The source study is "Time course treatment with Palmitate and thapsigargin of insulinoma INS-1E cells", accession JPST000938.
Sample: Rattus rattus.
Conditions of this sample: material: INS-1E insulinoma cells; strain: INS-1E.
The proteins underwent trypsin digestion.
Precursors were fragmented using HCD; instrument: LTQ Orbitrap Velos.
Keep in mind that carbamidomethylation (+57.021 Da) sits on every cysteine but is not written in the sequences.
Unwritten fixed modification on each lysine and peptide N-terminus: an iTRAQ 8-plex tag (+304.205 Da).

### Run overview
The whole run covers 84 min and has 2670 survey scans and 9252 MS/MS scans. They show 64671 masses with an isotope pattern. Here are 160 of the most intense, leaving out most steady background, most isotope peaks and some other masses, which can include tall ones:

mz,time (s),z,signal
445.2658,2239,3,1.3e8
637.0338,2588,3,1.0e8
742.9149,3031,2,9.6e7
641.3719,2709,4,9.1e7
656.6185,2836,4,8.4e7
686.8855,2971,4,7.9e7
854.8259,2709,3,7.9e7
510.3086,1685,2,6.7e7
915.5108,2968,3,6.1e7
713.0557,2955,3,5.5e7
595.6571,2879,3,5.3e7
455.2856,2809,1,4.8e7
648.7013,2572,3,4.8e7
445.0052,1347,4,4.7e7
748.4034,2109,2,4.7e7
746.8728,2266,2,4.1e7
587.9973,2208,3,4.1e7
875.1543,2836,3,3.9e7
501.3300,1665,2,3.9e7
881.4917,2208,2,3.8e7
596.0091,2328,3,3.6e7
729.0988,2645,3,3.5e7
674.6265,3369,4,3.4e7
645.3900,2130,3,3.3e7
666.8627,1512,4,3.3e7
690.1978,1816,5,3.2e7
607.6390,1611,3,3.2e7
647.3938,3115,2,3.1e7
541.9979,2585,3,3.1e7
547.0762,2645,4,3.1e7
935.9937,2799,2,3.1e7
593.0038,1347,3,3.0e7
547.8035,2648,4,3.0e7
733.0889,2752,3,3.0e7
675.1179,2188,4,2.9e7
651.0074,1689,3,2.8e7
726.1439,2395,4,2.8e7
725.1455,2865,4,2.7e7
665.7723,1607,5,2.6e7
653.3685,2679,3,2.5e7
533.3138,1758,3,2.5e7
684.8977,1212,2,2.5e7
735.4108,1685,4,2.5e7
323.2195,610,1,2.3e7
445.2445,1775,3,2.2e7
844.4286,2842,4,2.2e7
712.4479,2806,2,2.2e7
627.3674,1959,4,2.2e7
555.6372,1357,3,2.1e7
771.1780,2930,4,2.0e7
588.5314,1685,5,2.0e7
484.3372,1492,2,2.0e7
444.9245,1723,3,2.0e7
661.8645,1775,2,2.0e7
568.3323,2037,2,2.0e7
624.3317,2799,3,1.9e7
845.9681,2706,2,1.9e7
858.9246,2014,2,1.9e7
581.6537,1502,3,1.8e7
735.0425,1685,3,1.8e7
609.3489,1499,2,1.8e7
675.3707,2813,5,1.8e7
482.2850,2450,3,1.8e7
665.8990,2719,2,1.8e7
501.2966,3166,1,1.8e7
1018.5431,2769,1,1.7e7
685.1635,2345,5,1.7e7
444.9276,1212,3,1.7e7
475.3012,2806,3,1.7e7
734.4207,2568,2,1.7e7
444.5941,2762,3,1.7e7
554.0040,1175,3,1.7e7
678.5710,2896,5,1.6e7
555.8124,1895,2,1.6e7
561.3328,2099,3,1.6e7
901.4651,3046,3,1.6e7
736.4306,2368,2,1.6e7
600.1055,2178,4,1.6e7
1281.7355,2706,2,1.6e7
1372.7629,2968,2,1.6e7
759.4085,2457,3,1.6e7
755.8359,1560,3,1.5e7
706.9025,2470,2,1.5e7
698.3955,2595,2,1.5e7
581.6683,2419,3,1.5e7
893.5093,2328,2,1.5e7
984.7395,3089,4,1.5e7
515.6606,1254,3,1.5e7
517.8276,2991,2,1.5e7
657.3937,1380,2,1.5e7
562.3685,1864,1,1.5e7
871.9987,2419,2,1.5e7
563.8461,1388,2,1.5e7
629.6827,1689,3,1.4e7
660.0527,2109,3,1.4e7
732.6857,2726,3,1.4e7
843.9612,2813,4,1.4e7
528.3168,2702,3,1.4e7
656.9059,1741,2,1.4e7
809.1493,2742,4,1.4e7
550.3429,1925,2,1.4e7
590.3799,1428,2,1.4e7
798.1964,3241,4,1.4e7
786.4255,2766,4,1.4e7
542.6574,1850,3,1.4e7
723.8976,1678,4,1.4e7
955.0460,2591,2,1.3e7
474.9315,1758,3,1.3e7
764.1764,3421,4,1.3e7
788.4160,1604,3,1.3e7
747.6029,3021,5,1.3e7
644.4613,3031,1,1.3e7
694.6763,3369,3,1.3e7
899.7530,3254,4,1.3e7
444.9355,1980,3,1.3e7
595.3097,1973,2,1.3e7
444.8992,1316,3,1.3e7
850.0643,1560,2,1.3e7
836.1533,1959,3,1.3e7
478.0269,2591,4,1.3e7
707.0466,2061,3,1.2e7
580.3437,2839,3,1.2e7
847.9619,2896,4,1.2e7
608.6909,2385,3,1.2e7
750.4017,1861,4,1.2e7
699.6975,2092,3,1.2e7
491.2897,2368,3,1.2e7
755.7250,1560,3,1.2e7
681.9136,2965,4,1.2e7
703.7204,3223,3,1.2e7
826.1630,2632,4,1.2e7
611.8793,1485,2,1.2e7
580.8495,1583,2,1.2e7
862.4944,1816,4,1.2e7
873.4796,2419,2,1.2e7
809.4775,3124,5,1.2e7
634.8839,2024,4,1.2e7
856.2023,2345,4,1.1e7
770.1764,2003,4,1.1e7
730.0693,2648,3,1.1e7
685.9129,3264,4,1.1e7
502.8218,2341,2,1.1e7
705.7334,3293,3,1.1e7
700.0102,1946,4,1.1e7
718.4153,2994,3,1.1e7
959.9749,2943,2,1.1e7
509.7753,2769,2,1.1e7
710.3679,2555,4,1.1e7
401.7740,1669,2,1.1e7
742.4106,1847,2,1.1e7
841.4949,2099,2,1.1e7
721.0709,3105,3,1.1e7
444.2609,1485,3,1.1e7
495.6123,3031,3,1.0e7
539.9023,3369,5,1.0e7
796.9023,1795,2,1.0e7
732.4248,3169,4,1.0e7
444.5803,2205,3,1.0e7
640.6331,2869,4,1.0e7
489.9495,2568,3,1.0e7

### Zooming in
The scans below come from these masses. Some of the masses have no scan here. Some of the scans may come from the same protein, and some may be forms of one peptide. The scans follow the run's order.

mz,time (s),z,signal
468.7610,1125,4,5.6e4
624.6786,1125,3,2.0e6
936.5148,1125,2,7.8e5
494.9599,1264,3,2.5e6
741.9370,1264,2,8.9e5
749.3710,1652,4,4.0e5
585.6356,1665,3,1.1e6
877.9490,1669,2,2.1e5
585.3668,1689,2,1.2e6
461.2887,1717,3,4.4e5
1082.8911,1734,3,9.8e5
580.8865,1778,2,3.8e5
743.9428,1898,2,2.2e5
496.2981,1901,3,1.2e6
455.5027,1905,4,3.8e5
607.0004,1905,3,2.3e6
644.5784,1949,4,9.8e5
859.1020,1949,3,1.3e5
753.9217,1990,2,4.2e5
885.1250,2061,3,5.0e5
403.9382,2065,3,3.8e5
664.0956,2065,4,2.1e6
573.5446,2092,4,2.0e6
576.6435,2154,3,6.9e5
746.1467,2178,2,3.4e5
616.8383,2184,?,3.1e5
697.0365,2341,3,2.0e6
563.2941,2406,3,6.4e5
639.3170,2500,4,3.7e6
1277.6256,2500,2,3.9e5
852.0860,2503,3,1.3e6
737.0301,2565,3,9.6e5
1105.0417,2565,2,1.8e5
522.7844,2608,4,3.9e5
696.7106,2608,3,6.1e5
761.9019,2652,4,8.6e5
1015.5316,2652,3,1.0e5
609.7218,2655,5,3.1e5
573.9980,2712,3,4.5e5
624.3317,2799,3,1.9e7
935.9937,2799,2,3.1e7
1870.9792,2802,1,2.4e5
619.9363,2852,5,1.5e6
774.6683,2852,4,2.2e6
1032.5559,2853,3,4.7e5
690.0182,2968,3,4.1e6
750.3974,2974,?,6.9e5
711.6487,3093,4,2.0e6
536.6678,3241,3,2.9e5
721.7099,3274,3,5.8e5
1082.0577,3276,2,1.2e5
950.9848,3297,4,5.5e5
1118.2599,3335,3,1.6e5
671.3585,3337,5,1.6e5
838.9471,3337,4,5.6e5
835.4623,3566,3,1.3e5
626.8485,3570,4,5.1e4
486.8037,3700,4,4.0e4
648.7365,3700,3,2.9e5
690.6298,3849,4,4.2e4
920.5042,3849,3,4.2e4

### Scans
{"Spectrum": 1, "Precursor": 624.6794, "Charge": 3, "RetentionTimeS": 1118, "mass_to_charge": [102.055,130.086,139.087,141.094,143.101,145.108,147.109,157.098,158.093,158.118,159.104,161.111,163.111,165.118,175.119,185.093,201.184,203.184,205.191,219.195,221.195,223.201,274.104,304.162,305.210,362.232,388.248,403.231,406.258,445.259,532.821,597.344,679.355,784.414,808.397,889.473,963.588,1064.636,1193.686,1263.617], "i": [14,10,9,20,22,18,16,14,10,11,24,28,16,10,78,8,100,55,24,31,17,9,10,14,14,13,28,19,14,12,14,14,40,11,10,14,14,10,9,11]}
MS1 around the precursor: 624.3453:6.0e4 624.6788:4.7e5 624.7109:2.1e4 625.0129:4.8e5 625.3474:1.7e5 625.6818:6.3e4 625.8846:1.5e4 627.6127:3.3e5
Peak annotations: 175.119 = y1 +R; 304.162 = y2 +E; 403.231 = y3 +V; 963.588 = y6 +GAK; 1064.636 = y7 +T; 532.821 = y7++; 1193.686 = y8 +E; 597.344 = y8++; 406.258 = b1 +T; 679.355 = b4 +TGD; 808.397 = b5 +E; 158.093 = y1-NH3; 274.104 = int(TGD); 102.055 = immonium E; 305.210 = intact tag
First choice: TTGDETGAKVER
Assignment confidence: secure, 99%
Source protein: Small ribosomal subunit protein eS1 (Rps3a, P49242, Rattus norvegicus)

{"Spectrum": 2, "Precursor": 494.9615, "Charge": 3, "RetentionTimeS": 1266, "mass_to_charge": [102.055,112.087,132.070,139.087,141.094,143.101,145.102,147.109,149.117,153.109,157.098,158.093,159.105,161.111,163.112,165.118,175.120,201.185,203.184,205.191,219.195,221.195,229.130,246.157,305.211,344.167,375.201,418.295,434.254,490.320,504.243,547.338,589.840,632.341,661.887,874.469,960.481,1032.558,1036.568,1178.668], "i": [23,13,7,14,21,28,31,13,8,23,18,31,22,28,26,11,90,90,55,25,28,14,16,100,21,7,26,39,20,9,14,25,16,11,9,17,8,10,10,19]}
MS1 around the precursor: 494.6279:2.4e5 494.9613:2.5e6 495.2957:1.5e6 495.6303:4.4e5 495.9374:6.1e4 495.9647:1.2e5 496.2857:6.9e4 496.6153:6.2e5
Peak annotations: 175.120 = y1 +R; 246.157 = y2 +A; 375.201 = y3 +E; 504.243 = y4 +E; 418.295 = b1 +L; 547.338 = b2 +E; 490.320 = b3++ +K; 158.093 = y1-NH3; 229.130 = y2-NH3; 102.055 = immonium E; 112.087 = immonium R-NH3; 305.211 = intact tag
First choice: LEKEEAR
Assignment confidence: secure, 99%
Source protein: cAMP-dependent protein kinase type I-alpha regulatory subunit (Prkar1a, P09456, Rattus norvegicus)

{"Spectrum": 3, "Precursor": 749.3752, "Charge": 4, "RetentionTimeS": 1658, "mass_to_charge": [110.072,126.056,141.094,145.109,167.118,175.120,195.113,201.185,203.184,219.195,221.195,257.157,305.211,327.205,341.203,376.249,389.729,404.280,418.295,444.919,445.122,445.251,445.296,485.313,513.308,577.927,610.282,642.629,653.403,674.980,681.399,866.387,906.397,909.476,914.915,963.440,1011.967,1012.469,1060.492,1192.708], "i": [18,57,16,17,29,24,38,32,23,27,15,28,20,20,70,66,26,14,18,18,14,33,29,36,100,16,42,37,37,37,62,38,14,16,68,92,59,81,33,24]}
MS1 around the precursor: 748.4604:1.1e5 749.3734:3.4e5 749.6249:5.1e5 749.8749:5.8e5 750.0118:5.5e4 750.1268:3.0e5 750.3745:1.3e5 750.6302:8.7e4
Peak annotations: 175.120 = y1 +R; 866.387 = y14++; 577.927 = y14+++; 914.915 = y15++ +P; 610.282 = y15+++; 963.440 = y16++ +P; 642.629 = y16+++; 1011.967 = y17++ +P; 674.980 = y17+++; 1060.492 = y18++ +P; 376.249 = b1 +A; 513.308 = b2 +H; 257.157 = b2++; 681.399 = b4 +PA; 341.203 = b4++; 389.729 = b5++ +P; 906.397 = y15-NH3++; 485.313 = a2; 653.403 = a4; 167.118 = int(PP-CO); 195.113 = int(PP); 110.072 = immonium H; 305.211 = intact tag; 1012.469 = y17++ iso1
First choice: AHPAPPPPPPPQEEEEERGECLAR
Assignment confidence: probable, 90%
Source protein: Amyloid-beta A4 precursor protein-binding family A member 1 (Apba1, O35430, Rattus norvegicus)

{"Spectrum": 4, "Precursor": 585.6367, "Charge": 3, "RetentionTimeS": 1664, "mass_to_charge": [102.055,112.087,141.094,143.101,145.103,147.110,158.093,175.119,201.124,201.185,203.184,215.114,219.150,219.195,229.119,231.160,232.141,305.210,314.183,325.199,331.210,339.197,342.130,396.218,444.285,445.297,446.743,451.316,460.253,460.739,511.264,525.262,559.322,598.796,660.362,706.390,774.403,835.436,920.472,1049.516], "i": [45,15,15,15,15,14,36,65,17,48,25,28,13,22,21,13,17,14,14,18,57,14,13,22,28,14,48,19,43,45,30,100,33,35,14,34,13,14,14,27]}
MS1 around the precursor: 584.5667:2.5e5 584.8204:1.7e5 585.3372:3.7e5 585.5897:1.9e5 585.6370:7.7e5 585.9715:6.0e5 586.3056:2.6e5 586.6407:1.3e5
Peak annotations: 175.119 = y1 +R; 232.141 = y2 +G; 331.210 = y3 +V; 460.253 = y4 +E; 559.322 = y5 +V; 706.390 = y6 +F; 835.436 = y7 +E; 231.160 = b1++ +R; 339.197 = b3++ +SE; 396.218 = b4++ +N; 920.472 = b5 +E; 460.739 = b5++; 1049.516 = b6 +E; 525.262 = b6++; 598.796 = b7++ +F; 158.093 = y1-NH3; 215.114 = y2-NH3; 314.183 = y3-NH3; 660.362 = b3-NH3; 774.403 = b4-NH3; 201.124 = int(VE-CO); 229.119 = int(VE); 102.055 = immonium E; 112.087 = immonium R-NH3; 305.210 = intact tag
First choice: RSENEEFVEVGR
Assignment confidence: secure, 99%
Source protein: cAMP-dependent protein kinase type I-alpha regulatory subunit (Prkar1a, P09456, Rattus norvegicus)

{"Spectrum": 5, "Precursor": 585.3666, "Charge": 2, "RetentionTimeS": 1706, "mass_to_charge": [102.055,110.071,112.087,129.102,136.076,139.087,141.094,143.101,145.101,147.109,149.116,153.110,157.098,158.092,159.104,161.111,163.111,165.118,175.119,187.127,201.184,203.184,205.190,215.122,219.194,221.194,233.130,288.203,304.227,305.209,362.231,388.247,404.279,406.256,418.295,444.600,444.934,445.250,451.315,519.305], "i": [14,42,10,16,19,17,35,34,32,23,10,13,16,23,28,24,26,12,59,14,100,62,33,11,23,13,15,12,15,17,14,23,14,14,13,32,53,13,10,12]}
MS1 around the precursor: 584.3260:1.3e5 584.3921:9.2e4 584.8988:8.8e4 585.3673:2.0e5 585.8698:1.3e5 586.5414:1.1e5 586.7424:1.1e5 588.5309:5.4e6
Peak annotations: no ion series assigned
First choice: unidentified

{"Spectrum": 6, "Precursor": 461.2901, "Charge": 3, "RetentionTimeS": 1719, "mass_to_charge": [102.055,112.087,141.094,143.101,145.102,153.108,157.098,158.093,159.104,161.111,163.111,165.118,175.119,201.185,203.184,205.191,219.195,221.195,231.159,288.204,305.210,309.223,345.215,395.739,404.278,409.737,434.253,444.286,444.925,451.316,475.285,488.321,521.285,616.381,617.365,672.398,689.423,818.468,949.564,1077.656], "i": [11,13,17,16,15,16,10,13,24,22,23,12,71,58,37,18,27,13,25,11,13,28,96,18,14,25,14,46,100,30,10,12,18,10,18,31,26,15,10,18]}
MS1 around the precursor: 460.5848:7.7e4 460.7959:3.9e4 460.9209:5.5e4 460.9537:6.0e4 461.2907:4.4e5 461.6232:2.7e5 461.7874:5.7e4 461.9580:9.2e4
Peak annotations: 451.316 = y1 +K; 395.739 = y4++ +PEL; 689.423 = b4; 818.468 = b5 +E; 102.055 = immonium E; 305.210 = intact tag
First choice: TVSPELK
Assignment confidence: probable, 85%
Next best: GPTPPALVGIR - outside chance, 5%
Source protein: Solute carrier organic anion transporter family member 3A1 (Slco3a1, Q99N02, Rattus norvegicus)

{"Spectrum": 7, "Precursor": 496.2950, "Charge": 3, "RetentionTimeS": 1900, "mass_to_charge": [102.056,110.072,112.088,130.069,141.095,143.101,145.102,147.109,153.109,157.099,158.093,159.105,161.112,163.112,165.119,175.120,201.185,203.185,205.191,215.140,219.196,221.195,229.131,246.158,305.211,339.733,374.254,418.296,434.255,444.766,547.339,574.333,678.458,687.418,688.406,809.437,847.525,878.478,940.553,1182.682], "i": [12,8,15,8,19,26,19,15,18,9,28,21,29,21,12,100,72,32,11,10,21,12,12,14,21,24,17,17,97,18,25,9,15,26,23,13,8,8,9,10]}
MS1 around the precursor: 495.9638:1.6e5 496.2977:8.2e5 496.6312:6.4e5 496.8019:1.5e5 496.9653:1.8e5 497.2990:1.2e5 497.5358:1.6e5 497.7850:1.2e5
Peak annotations: 175.120 = y1 +R; 246.158 = y2 +A; 678.458 = y3 +K; 339.733 = y3++; 940.553 = y5 +FD; 434.255 = b1 +E; 547.339 = b2 +I; 809.437 = b4 +FD; 158.093 = y1-NH3; 229.131 = y2-NH3; 102.056 = immonium E; 112.088 = immonium R-NH3; 305.211 = intact tag
First choice: EIFDKAR
Assignment confidence: secure, 99%
Source protein: Transitional endoplasmic reticulum ATPase (Vcp, P46462, Rattus norvegicus)

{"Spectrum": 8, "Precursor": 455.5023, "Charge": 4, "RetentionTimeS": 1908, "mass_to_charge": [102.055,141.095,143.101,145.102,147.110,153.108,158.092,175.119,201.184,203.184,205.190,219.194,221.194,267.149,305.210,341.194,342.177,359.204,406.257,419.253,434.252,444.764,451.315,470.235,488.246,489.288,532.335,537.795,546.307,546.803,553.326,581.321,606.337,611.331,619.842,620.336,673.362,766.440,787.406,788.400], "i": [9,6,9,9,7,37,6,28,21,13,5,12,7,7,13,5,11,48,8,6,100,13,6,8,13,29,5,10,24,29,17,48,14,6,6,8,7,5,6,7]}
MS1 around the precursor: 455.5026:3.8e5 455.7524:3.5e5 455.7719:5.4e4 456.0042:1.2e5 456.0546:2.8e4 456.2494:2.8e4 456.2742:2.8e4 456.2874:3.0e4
Peak annotations: 175.119 = y1 +R; 359.204 = y3 +PS; 488.246 = y4 +E; 489.288 = y6++ +GK; 546.307 = y7++ +N; 619.842 = y8++ +F; 434.252 = b1 +E; 581.321 = b2 +F; 158.092 = y1-NH3; 341.194 = y3-H2O; 342.177 = y3-NH3; 470.235 = y4-H2O; 537.795 = y7-NH3++; 611.331 = y8-NH3++; 406.257 = a1; 553.326 = a2; 102.055 = immonium E; 305.210 = intact tag; 546.803 = y7++ iso1; 620.336 = y8++ iso1
First choice: EFFNGKEPSR
Assignment confidence: secure, 99%
Source protein: Endoplasmic reticulum chaperone BiP (Hspa5, P06761, Rattus norvegicus)

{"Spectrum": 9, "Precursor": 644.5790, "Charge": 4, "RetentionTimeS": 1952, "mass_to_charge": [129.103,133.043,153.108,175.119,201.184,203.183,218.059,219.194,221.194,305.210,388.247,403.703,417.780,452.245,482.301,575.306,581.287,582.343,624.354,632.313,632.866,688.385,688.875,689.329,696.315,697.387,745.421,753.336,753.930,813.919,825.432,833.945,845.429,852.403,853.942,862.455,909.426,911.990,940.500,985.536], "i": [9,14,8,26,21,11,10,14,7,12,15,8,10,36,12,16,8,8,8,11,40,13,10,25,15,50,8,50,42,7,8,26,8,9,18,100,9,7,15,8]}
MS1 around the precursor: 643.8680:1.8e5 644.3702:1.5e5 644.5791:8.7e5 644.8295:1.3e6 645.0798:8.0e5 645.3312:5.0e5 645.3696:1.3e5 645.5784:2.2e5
Peak annotations: 175.119 = y1 +R; 417.780 = y4++ +AKR; 482.301 = y5++ +E; 582.343 = y7++ +AE; 632.866 = y8++ +T; 697.387 = y9++ +E; 753.930 = y10++ +L; 833.945 = y11++ +C; 862.455 = y12++ +G; 575.306 = y12+++; 911.990 = y13++ +V; 940.500 = y14++ +G; 452.245 = b1 +M[Oxidation]; 581.287 = b2 +E; 696.315 = b3 +D; 753.336 = b4 +G; 852.403 = b5 +V; 909.426 = b6 +G; 624.354 = y8-NH3++; 688.385 = y9-H2O++; 688.875 = y9-NH3++; 745.421 = y10-NH3++; 825.432 = y11-NH3++; 853.942 = y12-NH3++; 632.313 = b3-CH4SO; 689.329 = b4-CH4SO; 845.429 = b6-CH4SO; 218.059 = int(GC); 133.043 = immonium C(cam); 305.210 = intact tag
First choice: M[Oxidation]EDGVGCLETAEEAKRR
Assignment confidence: secure, 99%
Source protein: Myosin-9 (Myh9, Q62812, Rattus norvegicus)

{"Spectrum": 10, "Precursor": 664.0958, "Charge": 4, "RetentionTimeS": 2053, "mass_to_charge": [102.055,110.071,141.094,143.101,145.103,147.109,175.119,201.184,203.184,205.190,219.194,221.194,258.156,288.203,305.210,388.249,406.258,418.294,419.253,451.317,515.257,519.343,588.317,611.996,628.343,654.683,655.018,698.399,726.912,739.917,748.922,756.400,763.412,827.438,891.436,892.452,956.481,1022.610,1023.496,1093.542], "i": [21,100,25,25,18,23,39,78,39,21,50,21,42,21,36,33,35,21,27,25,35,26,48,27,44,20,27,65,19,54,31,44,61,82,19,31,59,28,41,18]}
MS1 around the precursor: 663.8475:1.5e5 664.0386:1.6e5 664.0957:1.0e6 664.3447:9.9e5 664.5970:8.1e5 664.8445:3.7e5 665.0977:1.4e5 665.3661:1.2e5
Peak annotations: 175.119 = y1 +R; 891.436 = y7; 406.258 = b1 +T; 519.343 = b2 +L; 763.412 = b4 +ED; 892.452 = b5 +E; 698.399 = b7++ +AK; 748.922 = b8++ +T; 588.317 = b10+++ +HE; 611.996 = b11+++ +A; 654.683 = b12+++ +Q; 258.156 = y2-CH4SO; 515.257 = y4-CH4SO; 628.343 = y5-CH4SO; 756.400 = y6-CH4SO; 827.438 = y7-CH4SO; 956.481 = y8-CH4SO; 1093.542 = y9-CH4SO; 739.917 = b8-H2O++; 102.055 = immonium E; 110.071 = immonium H; 305.210 = intact tag; 655.018 = b12+++ iso1
First choice: TLEDEAKTHEAQIQEM[Oxidation]R
Assignment confidence: secure, 99%
Source protein: Myosin-9 (Myh9, Q62812, Rattus norvegicus)

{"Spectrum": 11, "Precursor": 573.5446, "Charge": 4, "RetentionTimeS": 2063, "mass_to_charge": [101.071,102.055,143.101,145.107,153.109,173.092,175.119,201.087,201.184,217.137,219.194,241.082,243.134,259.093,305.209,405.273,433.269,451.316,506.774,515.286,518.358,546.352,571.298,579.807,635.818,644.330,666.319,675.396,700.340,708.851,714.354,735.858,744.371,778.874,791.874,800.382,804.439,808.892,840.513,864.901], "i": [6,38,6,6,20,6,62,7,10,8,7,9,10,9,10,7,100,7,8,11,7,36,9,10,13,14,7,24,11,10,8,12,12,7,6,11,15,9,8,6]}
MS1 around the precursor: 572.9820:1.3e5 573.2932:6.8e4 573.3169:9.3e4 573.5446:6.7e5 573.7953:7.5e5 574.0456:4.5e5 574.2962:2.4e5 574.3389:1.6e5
Peak annotations: 175.119 = y1 +R; 515.286 = y9++; 579.807 = y10++ +E; 644.330 = y11++ +E; 708.851 = y12++ +E; 744.371 = y13++ +A; 808.892 = y14++ +E; 433.269 = b1 +Q; 546.352 = b2 +L; 675.396 = b3 +E; 804.439 = b4 +E; 506.774 = y9-NH3++; 571.298 = y10-NH3++; 635.818 = y11-NH3++; 700.340 = y12-NH3++; 735.858 = y13-NH3++; 864.901 = y15-NH3++; 405.273 = a1; 518.358 = a2; 173.092 = int(EA-CO); 201.087 = int(EA); 241.082 = int(EE-H2O); 243.134 = int(LE); 259.093 = int(EE); 101.071 = immonium Q; 102.055 = immonium E; 305.209 = intact tag
First choice: QLEEAEEEAQRANASRR
Assignment confidence: secure, 99%
Source protein: Myosin-9 (Myh9, Q62812, Rattus norvegicus)

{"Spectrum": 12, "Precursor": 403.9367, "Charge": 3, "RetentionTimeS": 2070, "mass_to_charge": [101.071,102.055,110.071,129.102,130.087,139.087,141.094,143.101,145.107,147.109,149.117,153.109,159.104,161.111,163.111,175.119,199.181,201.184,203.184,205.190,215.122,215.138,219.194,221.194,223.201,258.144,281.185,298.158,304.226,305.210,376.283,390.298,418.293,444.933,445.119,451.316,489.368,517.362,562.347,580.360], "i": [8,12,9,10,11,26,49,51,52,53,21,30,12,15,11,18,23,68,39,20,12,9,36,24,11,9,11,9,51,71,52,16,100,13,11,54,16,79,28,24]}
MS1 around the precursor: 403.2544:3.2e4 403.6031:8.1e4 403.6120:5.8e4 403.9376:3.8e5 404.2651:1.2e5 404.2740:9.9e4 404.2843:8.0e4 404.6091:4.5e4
Peak annotations: no ion series assigned
First choice: no reliable match

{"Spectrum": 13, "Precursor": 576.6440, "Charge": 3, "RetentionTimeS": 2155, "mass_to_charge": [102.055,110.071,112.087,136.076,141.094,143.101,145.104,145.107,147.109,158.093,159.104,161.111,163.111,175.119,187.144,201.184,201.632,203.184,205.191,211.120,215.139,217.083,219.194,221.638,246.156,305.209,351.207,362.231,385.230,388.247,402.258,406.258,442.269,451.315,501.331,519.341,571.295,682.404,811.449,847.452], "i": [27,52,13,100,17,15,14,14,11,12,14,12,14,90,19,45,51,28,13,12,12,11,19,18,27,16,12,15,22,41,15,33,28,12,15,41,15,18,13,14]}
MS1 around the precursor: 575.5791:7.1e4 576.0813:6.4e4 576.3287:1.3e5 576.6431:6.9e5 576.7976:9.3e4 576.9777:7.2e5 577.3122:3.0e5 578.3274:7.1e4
Peak annotations: 175.119 = y1 +R; 402.258 = y3 +AR; 201.632 = y3++; 351.207 = y6++ +LAD; 406.258 = b1 +T; 519.341 = b2 +L; 682.404 = b3 +Y; 811.449 = b4 +E; 158.093 = y1-NH3; 385.230 = y3-NH3; 571.295 = y5-NH3; 501.331 = b2-H2O; 217.083 = int(ES); 102.055 = immonium E; 112.087 = immonium R-NH3; 136.076 = immonium Y; 305.209 = intact tag
First choice: TLYESELADARR
Assignment confidence: secure, 99%
Source protein: Lamin B2 (Lmnb2, D3ZLC1, Rattus norvegicus)

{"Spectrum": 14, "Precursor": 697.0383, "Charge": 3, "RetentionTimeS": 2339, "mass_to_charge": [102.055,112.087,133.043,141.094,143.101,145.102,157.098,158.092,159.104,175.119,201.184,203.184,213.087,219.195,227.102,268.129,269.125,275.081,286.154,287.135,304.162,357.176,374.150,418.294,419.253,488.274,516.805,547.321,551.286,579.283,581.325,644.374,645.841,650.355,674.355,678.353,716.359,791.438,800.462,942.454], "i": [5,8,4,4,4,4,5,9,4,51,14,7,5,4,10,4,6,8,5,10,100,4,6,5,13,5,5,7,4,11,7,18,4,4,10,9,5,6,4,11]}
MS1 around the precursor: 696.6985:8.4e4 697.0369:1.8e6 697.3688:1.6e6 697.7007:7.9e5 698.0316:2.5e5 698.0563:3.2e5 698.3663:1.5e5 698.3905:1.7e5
Peak annotations: 175.119 = y1 +R; 304.162 = y2 +E; 716.359 = y6; 942.454 = y8 +PE; 419.253 = b1 +N; 579.283 = b2 +C; 678.353 = b3 +V; 791.438 = b4 +L; 158.092 = y1-NH3; 286.154 = y2-H2O; 287.135 = y2-NH3; 551.286 = a2; 650.355 = a3; 213.087 = int(PD); 227.102 = int(PE); 102.055 = immonium E; 112.087 = immonium R-NH3; 133.043 = immonium C(cam)
First choice: NCVLLSRPEISPDER
Assignment confidence: secure, 99%
Source protein: SEC24 homolog D, COPII coat complex component (ENSRNOG00000070921, A0A8I6AII2, Rattus norvegicus)

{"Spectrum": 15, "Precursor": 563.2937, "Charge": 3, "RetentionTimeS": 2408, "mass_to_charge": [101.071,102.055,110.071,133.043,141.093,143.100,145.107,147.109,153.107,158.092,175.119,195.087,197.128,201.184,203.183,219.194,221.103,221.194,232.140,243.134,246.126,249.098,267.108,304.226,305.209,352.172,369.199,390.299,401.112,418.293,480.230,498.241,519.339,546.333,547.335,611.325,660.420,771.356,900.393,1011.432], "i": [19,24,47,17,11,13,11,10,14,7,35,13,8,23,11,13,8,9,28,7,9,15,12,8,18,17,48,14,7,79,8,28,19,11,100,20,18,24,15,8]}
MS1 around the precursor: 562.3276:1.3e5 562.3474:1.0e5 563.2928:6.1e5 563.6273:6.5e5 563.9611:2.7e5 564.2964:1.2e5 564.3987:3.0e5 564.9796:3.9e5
Peak annotations: 175.119 = y1 +R; 232.140 = y2 +G; 369.199 = y3 +H; 498.241 = y4 +E; 611.325 = y5 +L; 771.356 = y6 +C; 900.393 = y7 +E; 418.293 = b1 +L; 547.335 = b2 +E; 660.420 = b3 +L; 158.092 = y1-NH3; 352.172 = y3-NH3; 480.230 = y4-H2O; 1011.432 = y8-NH3; 390.299 = a1; 519.339 = a2; 195.087 = int(HG); 243.134 = int(EL); 249.098 = int(EH-H2O); 267.108 = int(EH); 101.071 = immonium Q; 102.055 = immonium E; 110.071 = immonium H; 133.043 = immonium C(cam); 305.209 = intact tag
First choice: LELQECLEHGR
Assignment confidence: secure, 99%
Source protein: DNA (cytosine-5)-methyltransferase 3A (Dnmt3a, Q1LZ53, Rattus norvegicus)

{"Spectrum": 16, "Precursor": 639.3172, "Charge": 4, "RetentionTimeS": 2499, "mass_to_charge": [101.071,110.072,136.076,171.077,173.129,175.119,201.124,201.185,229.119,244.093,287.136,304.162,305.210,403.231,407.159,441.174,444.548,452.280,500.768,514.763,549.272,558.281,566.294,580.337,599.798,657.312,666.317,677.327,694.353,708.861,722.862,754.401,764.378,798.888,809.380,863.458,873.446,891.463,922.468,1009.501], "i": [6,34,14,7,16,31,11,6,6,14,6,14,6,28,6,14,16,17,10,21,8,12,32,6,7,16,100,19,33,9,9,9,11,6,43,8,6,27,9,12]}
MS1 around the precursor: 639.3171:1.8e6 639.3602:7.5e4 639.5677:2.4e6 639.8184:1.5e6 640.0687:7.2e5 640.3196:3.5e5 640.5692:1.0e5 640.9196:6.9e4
Peak annotations: 175.119 = y1 +R; 304.162 = y2 +E; 403.231 = y3 +V; 566.294 = y4 +Y; 694.353 = y5 +Q; 809.380 = y6 +D; 922.468 = y7 +L; 1009.501 = y8 +S; 452.280 = b1 +F; 580.337 = b2 +Q; 754.401 = b4 +SS; 891.463 = b5 +H; 514.763 = b6++ +H; 558.281 = b7++ +S; 666.317 = b9++ +TD; 444.548 = b9+++; 722.862 = b10++ +I; 873.446 = b13++ +TSL; 287.136 = y2-NH3; 549.272 = y4-NH3; 677.327 = y5-NH3; 599.798 = b8-H2O++; 657.312 = b9-H2O++; 764.378 = b11-H2O++; 863.458 = a5; 173.129 = int(SL-CO); 201.124 = int(SL); 229.119 = int(DI); 244.093 = int(DQ); 407.159 = int(DQY); 441.174 = int(HSTD); 101.071 = immonium Q; 110.072 = immonium H; 136.076 = immonium Y; 305.210 = intact tag
First choice: FQSSHHSTDITSLDQYVER
Assignment confidence: secure, 99%
Source protein: Endoplasmin (Hsp90b1, Q66HD0, Rattus norvegicus)

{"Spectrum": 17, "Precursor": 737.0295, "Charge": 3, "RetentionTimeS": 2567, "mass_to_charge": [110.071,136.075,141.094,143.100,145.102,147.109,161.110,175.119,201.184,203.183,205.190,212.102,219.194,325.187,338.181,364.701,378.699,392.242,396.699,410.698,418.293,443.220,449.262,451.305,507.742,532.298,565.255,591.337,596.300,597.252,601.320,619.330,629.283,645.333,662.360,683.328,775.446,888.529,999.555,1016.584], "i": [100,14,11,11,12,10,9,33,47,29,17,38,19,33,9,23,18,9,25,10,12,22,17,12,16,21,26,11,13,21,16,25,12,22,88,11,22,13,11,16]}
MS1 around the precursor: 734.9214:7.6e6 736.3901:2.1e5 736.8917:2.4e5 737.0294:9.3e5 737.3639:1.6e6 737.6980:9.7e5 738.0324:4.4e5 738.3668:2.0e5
Peak annotations: 175.119 = y1 +R; 338.181 = y2 +Y; 662.360 = y5 +PNL; 775.446 = y6 +I; 888.529 = y7 +L; 1016.584 = y8 +Q; 392.242 = b1 +S; 449.262 = b2 +G; 596.300 = b3 +M[Oxidation]; 683.328 = b4 +S; 410.698 = b5++ +H; 597.252 = b8++ +EED; 645.333 = y5-NH3; 999.555 = y8-NH3; 532.298 = b3-CH4SO; 619.330 = b4-CH4SO; 212.102 = int(PN); 325.187 = int(IPN); 110.071 = immonium H; 136.075 = immonium Y
First choice: SGM[Oxidation]SHEEDQLIPNLYR
Assignment confidence: secure, 99%
Source protein: Pre-mRNA-processing-splicing factor 8 (Prpf8, G3V6H2, Rattus norvegicus)

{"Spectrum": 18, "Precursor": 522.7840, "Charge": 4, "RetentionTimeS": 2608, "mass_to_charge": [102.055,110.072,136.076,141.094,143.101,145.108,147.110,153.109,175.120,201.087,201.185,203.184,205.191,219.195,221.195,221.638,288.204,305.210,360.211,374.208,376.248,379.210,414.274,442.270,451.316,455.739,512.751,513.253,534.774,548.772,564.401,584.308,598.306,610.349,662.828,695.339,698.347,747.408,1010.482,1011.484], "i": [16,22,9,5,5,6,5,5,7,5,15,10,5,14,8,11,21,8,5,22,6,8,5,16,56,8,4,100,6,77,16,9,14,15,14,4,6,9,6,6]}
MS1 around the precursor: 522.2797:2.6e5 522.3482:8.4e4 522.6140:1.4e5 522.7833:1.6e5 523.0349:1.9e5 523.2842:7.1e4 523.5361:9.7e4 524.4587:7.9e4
Peak annotations: 451.316 = y1 +K; 564.401 = y2 +L; 610.349 = b3 +FSA; 747.408 = b4 +H; 374.208 = b4++; 455.739 = b5++ +Y; 513.253 = b6++ +D; 548.772 = b7++ +A; 598.306 = b8++ +V; 662.828 = b9++ +E; 698.347 = b10++ +A; 201.087 = int(EA); 102.055 = immonium E; 110.072 = immonium H; 136.076 = immonium Y; 305.210 = intact tag
First choice: FSAHYDAVEAELK
Assignment confidence: secure, 99%
Source protein: Similar to XAP-5 protein (Predicted), isoform CRA_a (Fam50a, A6KRQ9, Rattus norvegicus)

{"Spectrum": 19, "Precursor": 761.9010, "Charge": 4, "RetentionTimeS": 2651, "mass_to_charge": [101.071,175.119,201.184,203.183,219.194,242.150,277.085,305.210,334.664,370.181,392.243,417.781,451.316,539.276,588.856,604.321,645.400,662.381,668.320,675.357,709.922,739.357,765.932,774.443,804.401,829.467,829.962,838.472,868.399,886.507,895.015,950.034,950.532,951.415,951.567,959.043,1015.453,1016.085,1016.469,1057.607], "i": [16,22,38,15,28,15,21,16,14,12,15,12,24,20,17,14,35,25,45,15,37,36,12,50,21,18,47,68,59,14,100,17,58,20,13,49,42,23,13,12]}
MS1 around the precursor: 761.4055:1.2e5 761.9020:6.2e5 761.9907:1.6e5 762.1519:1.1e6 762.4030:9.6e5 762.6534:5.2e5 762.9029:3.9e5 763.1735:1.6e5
Peak annotations: 175.119 = y1 +R; 417.781 = y4++ +RAK; 588.856 = y8++; 645.400 = y9++ +L; 709.922 = y10++ +E; 774.443 = y11++ +E; 838.472 = y12++ +Q; 895.015 = y13++ +L; 959.043 = y14++ +Q; 392.243 = b1 +S; 539.276 = b2 +M[Oxidation]; 668.320 = b3 +E; 739.357 = b4 +A; 868.399 = b5 +E; 765.932 = y11-NH3++; 829.467 = y12-H2O++; 829.962 = y12-NH3++; 886.507 = y13-NH3++; 950.034 = y14-H2O++; 950.532 = y14-NH3++; 604.321 = b3-CH4SO; 675.357 = b4-CH4SO; 804.401 = b5-CH4SO; 242.150 = int(IQ); 277.085 = int(M[Oxidation]E); 101.071 = immonium Q; 305.210 = intact tag
First choice: SM[Oxidation]EAEM[Oxidation]IQLQEELAAAERAKR
Assignment confidence: secure, 99%
Source protein: Myosin-9 (Myh9, Q62812, Rattus norvegicus)

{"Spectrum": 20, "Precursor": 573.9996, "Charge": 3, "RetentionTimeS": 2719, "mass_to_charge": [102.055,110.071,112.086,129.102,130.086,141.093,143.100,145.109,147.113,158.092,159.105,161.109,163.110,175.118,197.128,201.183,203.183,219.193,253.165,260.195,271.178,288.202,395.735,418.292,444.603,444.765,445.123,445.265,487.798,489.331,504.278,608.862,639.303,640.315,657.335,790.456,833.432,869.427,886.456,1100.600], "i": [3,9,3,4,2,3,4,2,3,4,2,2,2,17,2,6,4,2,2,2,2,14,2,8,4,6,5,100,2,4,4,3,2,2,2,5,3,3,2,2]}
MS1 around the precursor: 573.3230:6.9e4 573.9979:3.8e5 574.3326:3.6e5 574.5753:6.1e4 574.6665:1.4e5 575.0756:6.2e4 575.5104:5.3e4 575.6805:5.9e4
Peak annotations: 175.118 = y1 +R; 288.202 = y2 +I; 504.278 = y4 +SE; 833.432 = y7 +SIE; 418.292 = b1 +L; 489.331 = b2 +A; 487.798 = b6++; 608.862 = b8++ +IE; 158.092 = y1-NH3; 271.178 = y2-NH3; 102.055 = immonium E; 112.086 = immonium R-NH3
First choice: LAIRESIESEIR
Assignment confidence: secure, 99%
Source protein: Transitional endoplasmic reticulum ATPase (Vcp, P46462, Rattus norvegicus)

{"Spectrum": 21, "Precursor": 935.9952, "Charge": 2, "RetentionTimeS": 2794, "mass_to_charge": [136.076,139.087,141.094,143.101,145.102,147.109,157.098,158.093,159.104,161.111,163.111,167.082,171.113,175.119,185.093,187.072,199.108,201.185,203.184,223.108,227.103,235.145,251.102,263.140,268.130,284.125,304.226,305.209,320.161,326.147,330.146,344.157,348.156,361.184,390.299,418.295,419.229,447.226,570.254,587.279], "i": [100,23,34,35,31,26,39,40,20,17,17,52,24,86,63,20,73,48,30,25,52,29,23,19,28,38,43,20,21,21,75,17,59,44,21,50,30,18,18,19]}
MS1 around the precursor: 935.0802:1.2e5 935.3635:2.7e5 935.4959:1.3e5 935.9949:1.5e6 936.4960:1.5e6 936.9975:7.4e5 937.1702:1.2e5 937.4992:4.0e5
Peak annotations: 175.119 = y1 +R; 361.184 = y3 +GE; 587.279 = y5 +PE; 418.295 = b1 +I; 158.093 = y1-NH3; 344.157 = y3-NH3; 570.254 = y5-NH3; 390.299 = a1; 284.125 = int(PEG); 320.161 = int(AFT); 330.146 = int(PSY-H2O); 348.156 = int(PSY); 419.229 = int(VAFT); 447.226 = int(PSYV); 136.076 = immonium Y; 305.209 = intact tag
First choice: ITPSYVAFTPEGER
Assignment confidence: probable, 90%
Source protein: Endoplasmic reticulum chaperone BiP (Hspa5, P06761, Rattus norvegicus)

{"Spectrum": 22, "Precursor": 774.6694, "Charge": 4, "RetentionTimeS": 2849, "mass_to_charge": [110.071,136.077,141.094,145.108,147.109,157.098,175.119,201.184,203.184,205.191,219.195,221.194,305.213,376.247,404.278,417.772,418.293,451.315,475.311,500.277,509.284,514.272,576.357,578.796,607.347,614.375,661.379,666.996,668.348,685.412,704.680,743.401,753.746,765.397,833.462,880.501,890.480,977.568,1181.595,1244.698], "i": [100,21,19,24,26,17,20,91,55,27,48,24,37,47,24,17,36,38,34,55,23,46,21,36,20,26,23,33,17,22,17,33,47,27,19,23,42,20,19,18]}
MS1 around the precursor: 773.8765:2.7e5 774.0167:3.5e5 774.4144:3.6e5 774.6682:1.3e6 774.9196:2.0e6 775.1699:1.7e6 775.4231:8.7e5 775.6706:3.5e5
Peak annotations: 451.315 = y1 +K; 614.375 = y2 +Y; 685.412 = y3 +A; 376.247 = b1 +A; 475.311 = b2 +V; 576.357 = b3 +T; 833.462 = b5 +EQ; 890.480 = b6 +G; 514.272 = b7++ +H; 578.796 = b8++ +E; 666.996 = b15+++; 704.680 = b16+++ +L; 110.071 = immonium H; 136.077 = immonium Y; 305.213 = intact tag
First choice: AVTEQGHELSNEERNLLSVAYK
Assignment confidence: secure, 99%
Source protein: 14-3-3 protein beta/alpha (Ywhab, P35213, Rattus norvegicus)

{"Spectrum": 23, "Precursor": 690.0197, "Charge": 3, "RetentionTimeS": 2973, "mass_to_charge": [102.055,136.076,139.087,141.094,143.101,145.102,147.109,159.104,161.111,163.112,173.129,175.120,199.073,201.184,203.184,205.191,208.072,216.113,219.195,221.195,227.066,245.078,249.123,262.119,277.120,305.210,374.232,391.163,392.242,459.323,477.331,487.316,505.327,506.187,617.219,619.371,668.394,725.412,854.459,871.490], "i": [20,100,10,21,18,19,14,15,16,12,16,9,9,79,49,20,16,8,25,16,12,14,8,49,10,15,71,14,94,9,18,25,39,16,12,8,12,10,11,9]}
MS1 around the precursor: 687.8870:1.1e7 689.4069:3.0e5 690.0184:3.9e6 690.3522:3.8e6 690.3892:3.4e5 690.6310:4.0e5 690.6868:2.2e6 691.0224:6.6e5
Peak annotations: no ion series assigned
First choice: unassigned

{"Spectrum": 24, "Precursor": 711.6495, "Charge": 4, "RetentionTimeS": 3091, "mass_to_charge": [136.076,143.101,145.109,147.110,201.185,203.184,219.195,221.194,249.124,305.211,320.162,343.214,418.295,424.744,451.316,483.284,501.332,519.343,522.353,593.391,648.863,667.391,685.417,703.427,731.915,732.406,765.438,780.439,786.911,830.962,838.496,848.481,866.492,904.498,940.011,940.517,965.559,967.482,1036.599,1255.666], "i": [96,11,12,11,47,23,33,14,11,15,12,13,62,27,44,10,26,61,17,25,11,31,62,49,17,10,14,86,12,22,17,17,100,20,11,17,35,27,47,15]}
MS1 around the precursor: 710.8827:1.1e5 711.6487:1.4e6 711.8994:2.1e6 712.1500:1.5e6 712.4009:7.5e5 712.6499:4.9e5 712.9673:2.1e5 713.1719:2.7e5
Peak annotations: 451.316 = y1 +K; 522.353 = y2 +A; 593.391 = y3 +A; 765.438 = y5 +GD; 667.391 = y10++; 731.915 = y11++ +E; 780.439 = y12++ +P; 830.962 = y13++ +T; 904.498 = y14++ +F; 940.011 = y15++ +A; 418.295 = b1 +I; 519.343 = b2 +T; 703.427 = b4 +PS; 866.492 = b5 +Y; 965.559 = b6 +V; 1036.599 = b7 +A; 501.332 = b2-H2O; 685.417 = b4-H2O; 848.481 = b5-H2O; 838.496 = a5; 249.124 = int(FT); 320.162 = int(AFT); 136.076 = immonium Y; 305.211 = intact tag; 732.406 = y11++ iso1; 940.517 = y15++ iso1
First choice: ITPSYVAFTPEGERLIGDAAK
Assignment confidence: secure, 99%
Source protein: Endoplasmic reticulum chaperone BiP (Hspa5, P06761, Rattus norvegicus)

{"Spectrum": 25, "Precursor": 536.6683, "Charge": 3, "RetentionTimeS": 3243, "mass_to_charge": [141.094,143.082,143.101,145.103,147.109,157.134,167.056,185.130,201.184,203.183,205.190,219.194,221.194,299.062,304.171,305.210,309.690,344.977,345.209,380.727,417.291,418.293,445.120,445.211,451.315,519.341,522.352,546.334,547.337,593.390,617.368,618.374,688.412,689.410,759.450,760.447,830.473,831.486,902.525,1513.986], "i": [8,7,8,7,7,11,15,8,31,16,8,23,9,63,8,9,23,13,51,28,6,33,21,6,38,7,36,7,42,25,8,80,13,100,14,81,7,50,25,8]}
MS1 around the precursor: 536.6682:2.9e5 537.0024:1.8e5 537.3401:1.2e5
Peak annotations: 451.315 = y1 +K; 522.352 = y2 +A; 593.390 = y3 +A; 418.293 = b1 +L; 547.337 = b2 +E; 618.374 = b3 +A; 689.410 = b4 +A; 760.447 = b5 +A; 831.486 = b6 +A; 902.525 = b7 +A; 519.341 = a2; 143.082 = int(AA); 157.134 = int(AL-CO); 185.130 = int(AL); 305.210 = intact tag
First choice: LEAAAAALAAK
Assignment confidence: secure, 99%
Source protein: Large ribosomal subunit protein uL4 (Rpl4, P50878, Rattus norvegicus)

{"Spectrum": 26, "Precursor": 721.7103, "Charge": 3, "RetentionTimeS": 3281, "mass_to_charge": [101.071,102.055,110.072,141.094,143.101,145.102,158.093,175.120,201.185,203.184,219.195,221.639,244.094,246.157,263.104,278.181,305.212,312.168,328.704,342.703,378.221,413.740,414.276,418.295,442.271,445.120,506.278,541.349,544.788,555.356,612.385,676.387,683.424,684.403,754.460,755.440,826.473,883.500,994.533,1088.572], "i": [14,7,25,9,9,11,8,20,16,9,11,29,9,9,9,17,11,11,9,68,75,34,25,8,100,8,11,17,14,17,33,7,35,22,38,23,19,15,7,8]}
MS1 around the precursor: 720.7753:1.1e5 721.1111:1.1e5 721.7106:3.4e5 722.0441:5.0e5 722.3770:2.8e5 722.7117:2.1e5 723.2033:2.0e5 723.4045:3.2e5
Peak annotations: 175.120 = y1 +R; 246.157 = y2 +A; 506.278 = y4 +LM[Oxidation]; 676.387 = y6 +AV; 442.271 = b1 +H; 221.639 = b1++; 555.356 = b2 +I; 278.181 = b2++; 684.403 = b3 +E; 342.703 = b3++; 755.440 = b4 +A; 378.221 = b4++; 826.473 = b5 +A; 413.740 = b5++; 1088.572 = b7 +FD; 544.788 = b7++; 158.093 = y1-NH3; 541.349 = y5-CH4SO; 612.385 = y6-CH4SO; 683.424 = y7-CH4SO; 754.460 = y8-CH4SO; 883.500 = y9-CH4SO; 414.276 = a1; 244.094 = int(DQ); 263.104 = int(FD); 101.071 = immonium Q; 102.055 = immonium E; 110.072 = immonium H; 305.212 = intact tag
First choice: HIEAAFDQEAAAVLM[Oxidation]AR
Assignment confidence: secure, 99%
Source protein: Protein transport protein SEC23 (Sec23b, A0A8I5ZKS5, Rattus norvegicus)

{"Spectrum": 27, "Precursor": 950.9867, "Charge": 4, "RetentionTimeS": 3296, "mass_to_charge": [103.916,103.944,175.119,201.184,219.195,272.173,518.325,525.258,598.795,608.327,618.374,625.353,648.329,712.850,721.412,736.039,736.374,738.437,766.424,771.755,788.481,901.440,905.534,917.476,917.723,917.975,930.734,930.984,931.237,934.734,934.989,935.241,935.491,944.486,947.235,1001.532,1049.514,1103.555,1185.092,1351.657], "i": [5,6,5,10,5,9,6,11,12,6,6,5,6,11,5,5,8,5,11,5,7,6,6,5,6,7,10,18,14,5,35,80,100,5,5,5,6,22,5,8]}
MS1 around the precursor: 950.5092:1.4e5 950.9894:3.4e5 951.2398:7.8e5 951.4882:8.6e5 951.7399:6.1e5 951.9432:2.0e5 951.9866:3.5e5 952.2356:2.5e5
Relative to scan 4, this peptide measures about 2046.03 Da heavier. The peaks in common include scan 4's b6, b6++, b7++ and y1.
Peak annotations: 175.119 = y1 +R; 272.173 = y2 +P; 1049.514 = b6; 525.258 = b6++; 598.795 = b7++ +F; 648.329 = b8++ +V; 712.850 = b9++ +E; 1103.555 = b17++; 736.039 = b17+++; 1185.092 = b18++ +Y; 1351.657 = b21++ +FGE; 901.440 = b21+++; 625.353 = y5-CH4SO; 738.437 = y6-CH4SO; 934.989 = precursor-CH4SO++++; 736.374 = b17+++ iso1; 935.241 = precursor-CH4SO++++ iso1; 935.491 = precursor-CH4SO++++ iso2
First choice: RSENEEFVEVGRLGPSDYFGEIALLM[Oxidation]NRPR
Assignment confidence: probable, 90%
Source protein: cAMP-dependent protein kinase type I-alpha regulatory subunit (Prkar1a, P09456, Rattus norvegicus)

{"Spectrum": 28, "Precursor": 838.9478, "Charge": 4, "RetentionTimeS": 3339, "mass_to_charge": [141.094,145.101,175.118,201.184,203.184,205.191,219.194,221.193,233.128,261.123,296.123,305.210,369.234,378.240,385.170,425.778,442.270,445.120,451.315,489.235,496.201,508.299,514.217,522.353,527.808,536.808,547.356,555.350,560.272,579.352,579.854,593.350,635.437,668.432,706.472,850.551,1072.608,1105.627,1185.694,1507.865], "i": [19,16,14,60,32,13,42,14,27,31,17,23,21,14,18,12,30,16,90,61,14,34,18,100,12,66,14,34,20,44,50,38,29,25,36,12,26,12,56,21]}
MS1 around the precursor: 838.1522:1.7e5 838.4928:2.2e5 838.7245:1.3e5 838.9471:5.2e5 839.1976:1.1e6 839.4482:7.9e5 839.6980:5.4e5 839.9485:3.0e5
Peak annotations: 451.315 = y1 +K; 522.353 = y2 +A; 635.437 = y3 +L; 706.472 = y4 +A; 442.270 = b1 +H; 555.350 = b2 +L; 668.432 = b3 +L; 378.240 = b4++ +S; 508.299 = b6++ +LM[Oxidation]; 1072.608 = b7 +G; 536.808 = b7++; 1185.694 = b8 +I; 593.350 = b8++; 369.234 = b4-H2O++; 425.778 = b5-H2O++; 527.808 = b7-H2O++; 233.128 = int(LM[Oxidation]-CO); 261.123 = int(LM[Oxidation]); 385.170 = int(APSE); 489.235 = int(PYLD); 514.217 = int(PSEAE); 560.272 = int(PYLDA); 305.210 = intact tag
First choice: HLLSLM[Oxidation]GIPYLDAPSEAEASCAALAK
Assignment confidence: probable, 90%
Source protein: Flap endonuclease 1 (Fen1, Q5XIP6, Rattus norvegicus)

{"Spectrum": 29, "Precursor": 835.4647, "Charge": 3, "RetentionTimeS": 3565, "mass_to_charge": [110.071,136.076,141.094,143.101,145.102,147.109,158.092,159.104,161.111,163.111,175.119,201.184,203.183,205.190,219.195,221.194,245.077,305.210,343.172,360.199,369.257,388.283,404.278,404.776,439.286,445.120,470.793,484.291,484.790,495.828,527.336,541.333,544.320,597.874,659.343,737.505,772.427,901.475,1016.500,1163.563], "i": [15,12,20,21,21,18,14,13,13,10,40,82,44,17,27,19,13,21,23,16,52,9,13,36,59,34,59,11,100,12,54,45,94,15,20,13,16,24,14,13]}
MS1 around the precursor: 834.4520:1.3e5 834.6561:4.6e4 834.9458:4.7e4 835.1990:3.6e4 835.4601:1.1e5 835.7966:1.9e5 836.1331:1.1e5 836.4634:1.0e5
Peak annotations: 175.119 = y1 +R; 360.199 = y4 +GGA; 544.320 = y6 +AI; 659.343 = y7 +D; 772.427 = y8 +I; 901.475 = y9 +E; 1016.500 = y10 +D; 1163.563 = y11 +F; 737.505 = b1 +K; 369.257 = b1++; 404.776 = b2++ +A; 484.790 = b3++ +C; 541.333 = b4++ +L; 597.874 = b5++ +I; 158.092 = y1-NH3; 343.172 = y4-NH3; 245.077 = int(DE); 305.210 = intact tag
First choice: KACLIFFDEIDAIGGAR
Assignment confidence: secure, 99%
Source protein: 26S proteasome regulatory subunit 7 (Psmc2, Q63347, Rattus norvegicus)

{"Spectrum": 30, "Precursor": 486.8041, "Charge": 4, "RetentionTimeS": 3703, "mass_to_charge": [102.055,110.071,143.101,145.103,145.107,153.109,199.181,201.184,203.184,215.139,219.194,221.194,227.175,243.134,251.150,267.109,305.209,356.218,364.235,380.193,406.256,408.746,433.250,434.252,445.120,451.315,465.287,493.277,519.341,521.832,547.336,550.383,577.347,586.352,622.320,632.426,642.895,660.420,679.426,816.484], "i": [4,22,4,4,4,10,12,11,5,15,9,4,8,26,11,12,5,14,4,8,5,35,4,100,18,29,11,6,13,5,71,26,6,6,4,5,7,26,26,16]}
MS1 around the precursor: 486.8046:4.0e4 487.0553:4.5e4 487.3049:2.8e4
Peak annotations: 451.315 = y1 +K; 550.383 = y2 +V; 679.426 = y3 +E; 816.484 = y4 +H; 408.746 = y4++; 465.287 = y5++ +L; 521.832 = y6++ +I; 586.352 = y7++ +E; 642.895 = y8++ +L; 434.252 = b1 +E; 547.336 = b2 +L; 660.420 = b3 +L; 577.347 = y7-H2O++; 406.256 = a1; 519.341 = a2; 632.426 = a3; 199.181 = int(LL-CO); 215.139 = int(LE-CO); 227.175 = int(LL); 243.134 = int(LE); 251.150 = int(LH); 267.109 = int(HE); 356.218 = int(LLE); 364.235 = int(ILH); 380.193 = int(LHE); 493.277 = int(EILH); 102.055 = immonium E; 110.071 = immonium H; 305.209 = intact tag
First choice: ELLLEILHEVK
Assignment confidence: secure, 99%
Source protein: ERO1-like protein alpha (Ero1a, Q8R4A1, Rattus norvegicus)

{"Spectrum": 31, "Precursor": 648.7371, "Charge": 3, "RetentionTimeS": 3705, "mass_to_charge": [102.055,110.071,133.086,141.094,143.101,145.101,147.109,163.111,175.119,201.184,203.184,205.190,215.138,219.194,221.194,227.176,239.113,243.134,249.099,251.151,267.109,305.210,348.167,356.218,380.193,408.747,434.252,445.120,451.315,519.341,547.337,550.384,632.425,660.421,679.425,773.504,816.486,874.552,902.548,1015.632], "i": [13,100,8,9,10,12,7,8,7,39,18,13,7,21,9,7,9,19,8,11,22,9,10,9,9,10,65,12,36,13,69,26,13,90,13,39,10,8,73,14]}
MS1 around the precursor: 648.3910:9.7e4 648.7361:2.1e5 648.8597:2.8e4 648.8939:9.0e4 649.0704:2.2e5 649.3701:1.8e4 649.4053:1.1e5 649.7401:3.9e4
The same neutral mass as scan 30, in a different charge state and at about the same time. Recurring here: scan 30's b1, b2, b3, y1, y2, y3, y4 and y4++.
Peak annotations: 451.315 = y1 +K; 550.384 = y2 +V; 679.425 = y3 +E; 816.486 = y4 +H; 408.747 = y4++; 434.252 = b1 +E; 547.337 = b2 +L; 660.421 = b3 +L; 773.504 = b4 +L; 902.548 = b5 +E; 1015.632 = b6 +I; 519.341 = a2; 632.425 = a3; 874.552 = a5; 215.138 = int(LE-CO); 227.176 = int(LL); 239.113 = int(HE-CO); 243.134 = int(LE); 249.099 = int(HE-H2O); 251.151 = int(LH); 267.109 = int(HE); 356.218 = int(LLE); 380.193 = int(LHE); 102.055 = immonium E; 110.071 = immonium H; 305.210 = intact tag
First choice: ELLLEILHEVK
Assignment confidence: secure, 99%
Source protein: ERO1-like protein alpha (Ero1a, Q8R4A1, Rattus norvegicus)

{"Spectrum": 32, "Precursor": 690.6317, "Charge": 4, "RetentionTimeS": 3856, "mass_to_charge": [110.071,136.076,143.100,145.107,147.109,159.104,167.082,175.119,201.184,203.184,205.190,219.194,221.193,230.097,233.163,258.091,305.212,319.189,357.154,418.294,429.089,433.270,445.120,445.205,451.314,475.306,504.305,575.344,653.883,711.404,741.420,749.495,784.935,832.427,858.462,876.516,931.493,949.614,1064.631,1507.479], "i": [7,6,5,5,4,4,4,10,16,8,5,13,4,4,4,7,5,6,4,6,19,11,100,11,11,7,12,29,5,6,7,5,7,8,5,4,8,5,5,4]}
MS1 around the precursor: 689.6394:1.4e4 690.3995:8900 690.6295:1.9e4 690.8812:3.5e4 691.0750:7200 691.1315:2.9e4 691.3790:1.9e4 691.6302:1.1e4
Peak annotations: 175.119 = y1 +R; 749.495 = y4 +AKA; 949.614 = y6 +SI; 475.306 = y6++; 1064.631 = y7 +D; 653.883 = y9++ +EL; 711.404 = y10++ +D; 784.935 = y11++ +F; 858.462 = y12++ +F; 433.270 = b1 +Q; 504.305 = b2 +A; 575.344 = b3 +A; 832.427 = b5 +PC; 931.493 = b6 +V; 357.154 = int(PCV); 305.212 = intact tag
First choice: QAAPCVLFFDELDSIAKAR
Assignment confidence: secure, 99%
Source protein: Transitional endoplasmic reticulum ATPase (Vcp, P46462, Rattus norvegicus)

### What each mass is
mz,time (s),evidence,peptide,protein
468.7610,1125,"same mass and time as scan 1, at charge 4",TTGDETGAKVER,Rps3a
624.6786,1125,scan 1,TTGDETGAKVER,Rps3a
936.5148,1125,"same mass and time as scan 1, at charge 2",TTGDETGAKVER,Rps3a
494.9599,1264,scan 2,LEKEEAR,Prkar1a
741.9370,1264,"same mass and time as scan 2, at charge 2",LEKEEAR,Prkar1a
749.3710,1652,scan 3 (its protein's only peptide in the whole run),AHPAPPPPPPPQEEEEERGECLAR,Apba1 (rests on one peptide)
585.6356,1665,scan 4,RSENEEFVEVGR,Prkar1a
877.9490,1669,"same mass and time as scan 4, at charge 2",RSENEEFVEVGR,Prkar1a
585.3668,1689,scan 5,unknown,-
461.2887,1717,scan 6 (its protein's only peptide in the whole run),TVSPELK,Slco3a1 (rests on one peptide)
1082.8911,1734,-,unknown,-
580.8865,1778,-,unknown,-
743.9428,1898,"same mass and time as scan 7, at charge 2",EIFDKAR,Vcp
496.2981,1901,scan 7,EIFDKAR,Vcp
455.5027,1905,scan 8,EFFNGKEPSR,Hspa5
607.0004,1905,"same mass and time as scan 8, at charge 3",EFFNGKEPSR,Hspa5
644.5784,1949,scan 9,M[Oxidation]EDGVGCLETAEEAKRR,Myh9
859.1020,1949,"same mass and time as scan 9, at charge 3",M[Oxidation]EDGVGCLETAEEAKRR,Myh9
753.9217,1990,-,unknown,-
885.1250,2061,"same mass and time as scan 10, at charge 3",TLEDEAKTHEAQIQEM[Oxidation]R,Myh9
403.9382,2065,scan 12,unknown,-
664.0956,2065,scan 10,TLEDEAKTHEAQIQEM[Oxidation]R,Myh9
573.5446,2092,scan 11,QLEEAEEEAQRANASRR,Myh9
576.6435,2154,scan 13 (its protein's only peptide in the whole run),TLYESELADARR,Lmnb2 (rests on one peptide)
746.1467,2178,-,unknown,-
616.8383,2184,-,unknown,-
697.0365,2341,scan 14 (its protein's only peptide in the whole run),NCVLLSRPEISPDER,"SEC24 homolog D, COPII coat complex component (A0A8I6AII2) (rests on one peptide)"
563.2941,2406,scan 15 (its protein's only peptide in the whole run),LELQECLEHGR,Dnmt3a (rests on one peptide)
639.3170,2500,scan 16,FQSSHHSTDITSLDQYVER,Hsp90b1
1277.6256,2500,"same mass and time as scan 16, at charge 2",FQSSHHSTDITSLDQYVER,Hsp90b1
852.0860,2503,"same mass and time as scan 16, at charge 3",FQSSHHSTDITSLDQYVER,Hsp90b1
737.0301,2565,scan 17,SGM[Oxidation]SHEEDQLIPNLYR,Prpf8
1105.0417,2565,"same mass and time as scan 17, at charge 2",SGM[Oxidation]SHEEDQLIPNLYR,Prpf8
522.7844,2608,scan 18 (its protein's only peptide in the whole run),FSAHYDAVEAELK,Fam50a (rests on one peptide)
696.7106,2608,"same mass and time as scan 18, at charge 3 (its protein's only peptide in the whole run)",FSAHYDAVEAELK,Fam50a (rests on one peptide)
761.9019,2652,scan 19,SM[Oxidation]EAEM[Oxidation]IQLQEELAAAERAKR,Myh9
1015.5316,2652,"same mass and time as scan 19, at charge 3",SM[Oxidation]EAEM[Oxidation]IQLQEELAAAERAKR,Myh9
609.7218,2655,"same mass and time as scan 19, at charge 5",SM[Oxidation]EAEM[Oxidation]IQLQEELAAAERAKR,Myh9
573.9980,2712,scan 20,LAIRESIESEIR,Vcp
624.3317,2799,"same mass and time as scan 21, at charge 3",ITPSYVAFTPEGER,Hspa5
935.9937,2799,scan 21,ITPSYVAFTPEGER,Hspa5
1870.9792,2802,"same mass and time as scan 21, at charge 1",ITPSYVAFTPEGER,Hspa5
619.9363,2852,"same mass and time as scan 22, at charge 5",AVTEQGHELSNEERNLLSVAYK,Ywhab
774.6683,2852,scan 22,AVTEQGHELSNEERNLLSVAYK,Ywhab
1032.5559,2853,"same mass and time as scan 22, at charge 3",AVTEQGHELSNEERNLLSVAYK,Ywhab
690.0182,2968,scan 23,unknown,-
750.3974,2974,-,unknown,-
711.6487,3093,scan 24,ITPSYVAFTPEGERLIGDAAK,Hspa5
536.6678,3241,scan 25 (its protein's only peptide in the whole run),LEAAAAALAAK,Rpl4 (rests on one peptide)
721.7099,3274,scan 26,HIEAAFDQEAAAVLM[Oxidation]AR,Sec23b
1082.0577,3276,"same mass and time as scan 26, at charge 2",HIEAAFDQEAAAVLM[Oxidation]AR,Sec23b
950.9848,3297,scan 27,RSENEEFVEVGRLGPSDYFGEIALLM[Oxidation]NRPR,Prkar1a
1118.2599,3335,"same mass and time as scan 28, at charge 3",HLLSLM[Oxidation]GIPYLDAPSEAEASCAALAK,Fen1
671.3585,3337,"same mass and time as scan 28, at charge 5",HLLSLM[Oxidation]GIPYLDAPSEAEASCAALAK,Fen1
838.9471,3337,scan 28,HLLSLM[Oxidation]GIPYLDAPSEAEASCAALAK,Fen1
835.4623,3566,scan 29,KACLIFFDEIDAIGGAR,Psmc2
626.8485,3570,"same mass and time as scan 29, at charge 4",KACLIFFDEIDAIGGAR,Psmc2
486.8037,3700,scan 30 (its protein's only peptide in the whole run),ELLLEILHEVK,Ero1a (rests on one peptide)
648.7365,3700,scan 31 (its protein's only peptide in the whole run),ELLLEILHEVK,Ero1a (rests on one peptide)
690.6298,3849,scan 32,QAAPCVLFFDELDSIAKAR,Vcp
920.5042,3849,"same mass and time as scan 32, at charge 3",QAAPCVLFFDELDSIAKAR,Vcp

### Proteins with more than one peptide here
- Scans 2, 4 and 27: 3 peptides of cAMP-dependent protein kinase type I-alpha regulatory subunit (Prkar1a, P09456, Rattus norvegicus). These scans cover residues 57-63 and 306-335 of its 381 residues.
- Scans 7, 20 and 32: 3 peptides of Transitional endoplasmic reticulum ATPase (Vcp, P46462, Rattus norvegicus). These scans cover residues 561-586 and 697-708 of its 806 residues.
- Scans 8, 21 and 24: 3 peptides of Endoplasmic reticulum chaperone BiP (Hspa5, P06761, Rattus norvegicus). These scans cover residues 61-81 and 377-386 of its 654 residues.
- Scans 9, 10, 11 and 19: 4 peptides of Myosin-9 (Myh9, Q62812, Rattus norvegicus). These scans cover residues 1175-1191, 1374-1390, 1678-1698 and 1879-1895 of its 1961 residues.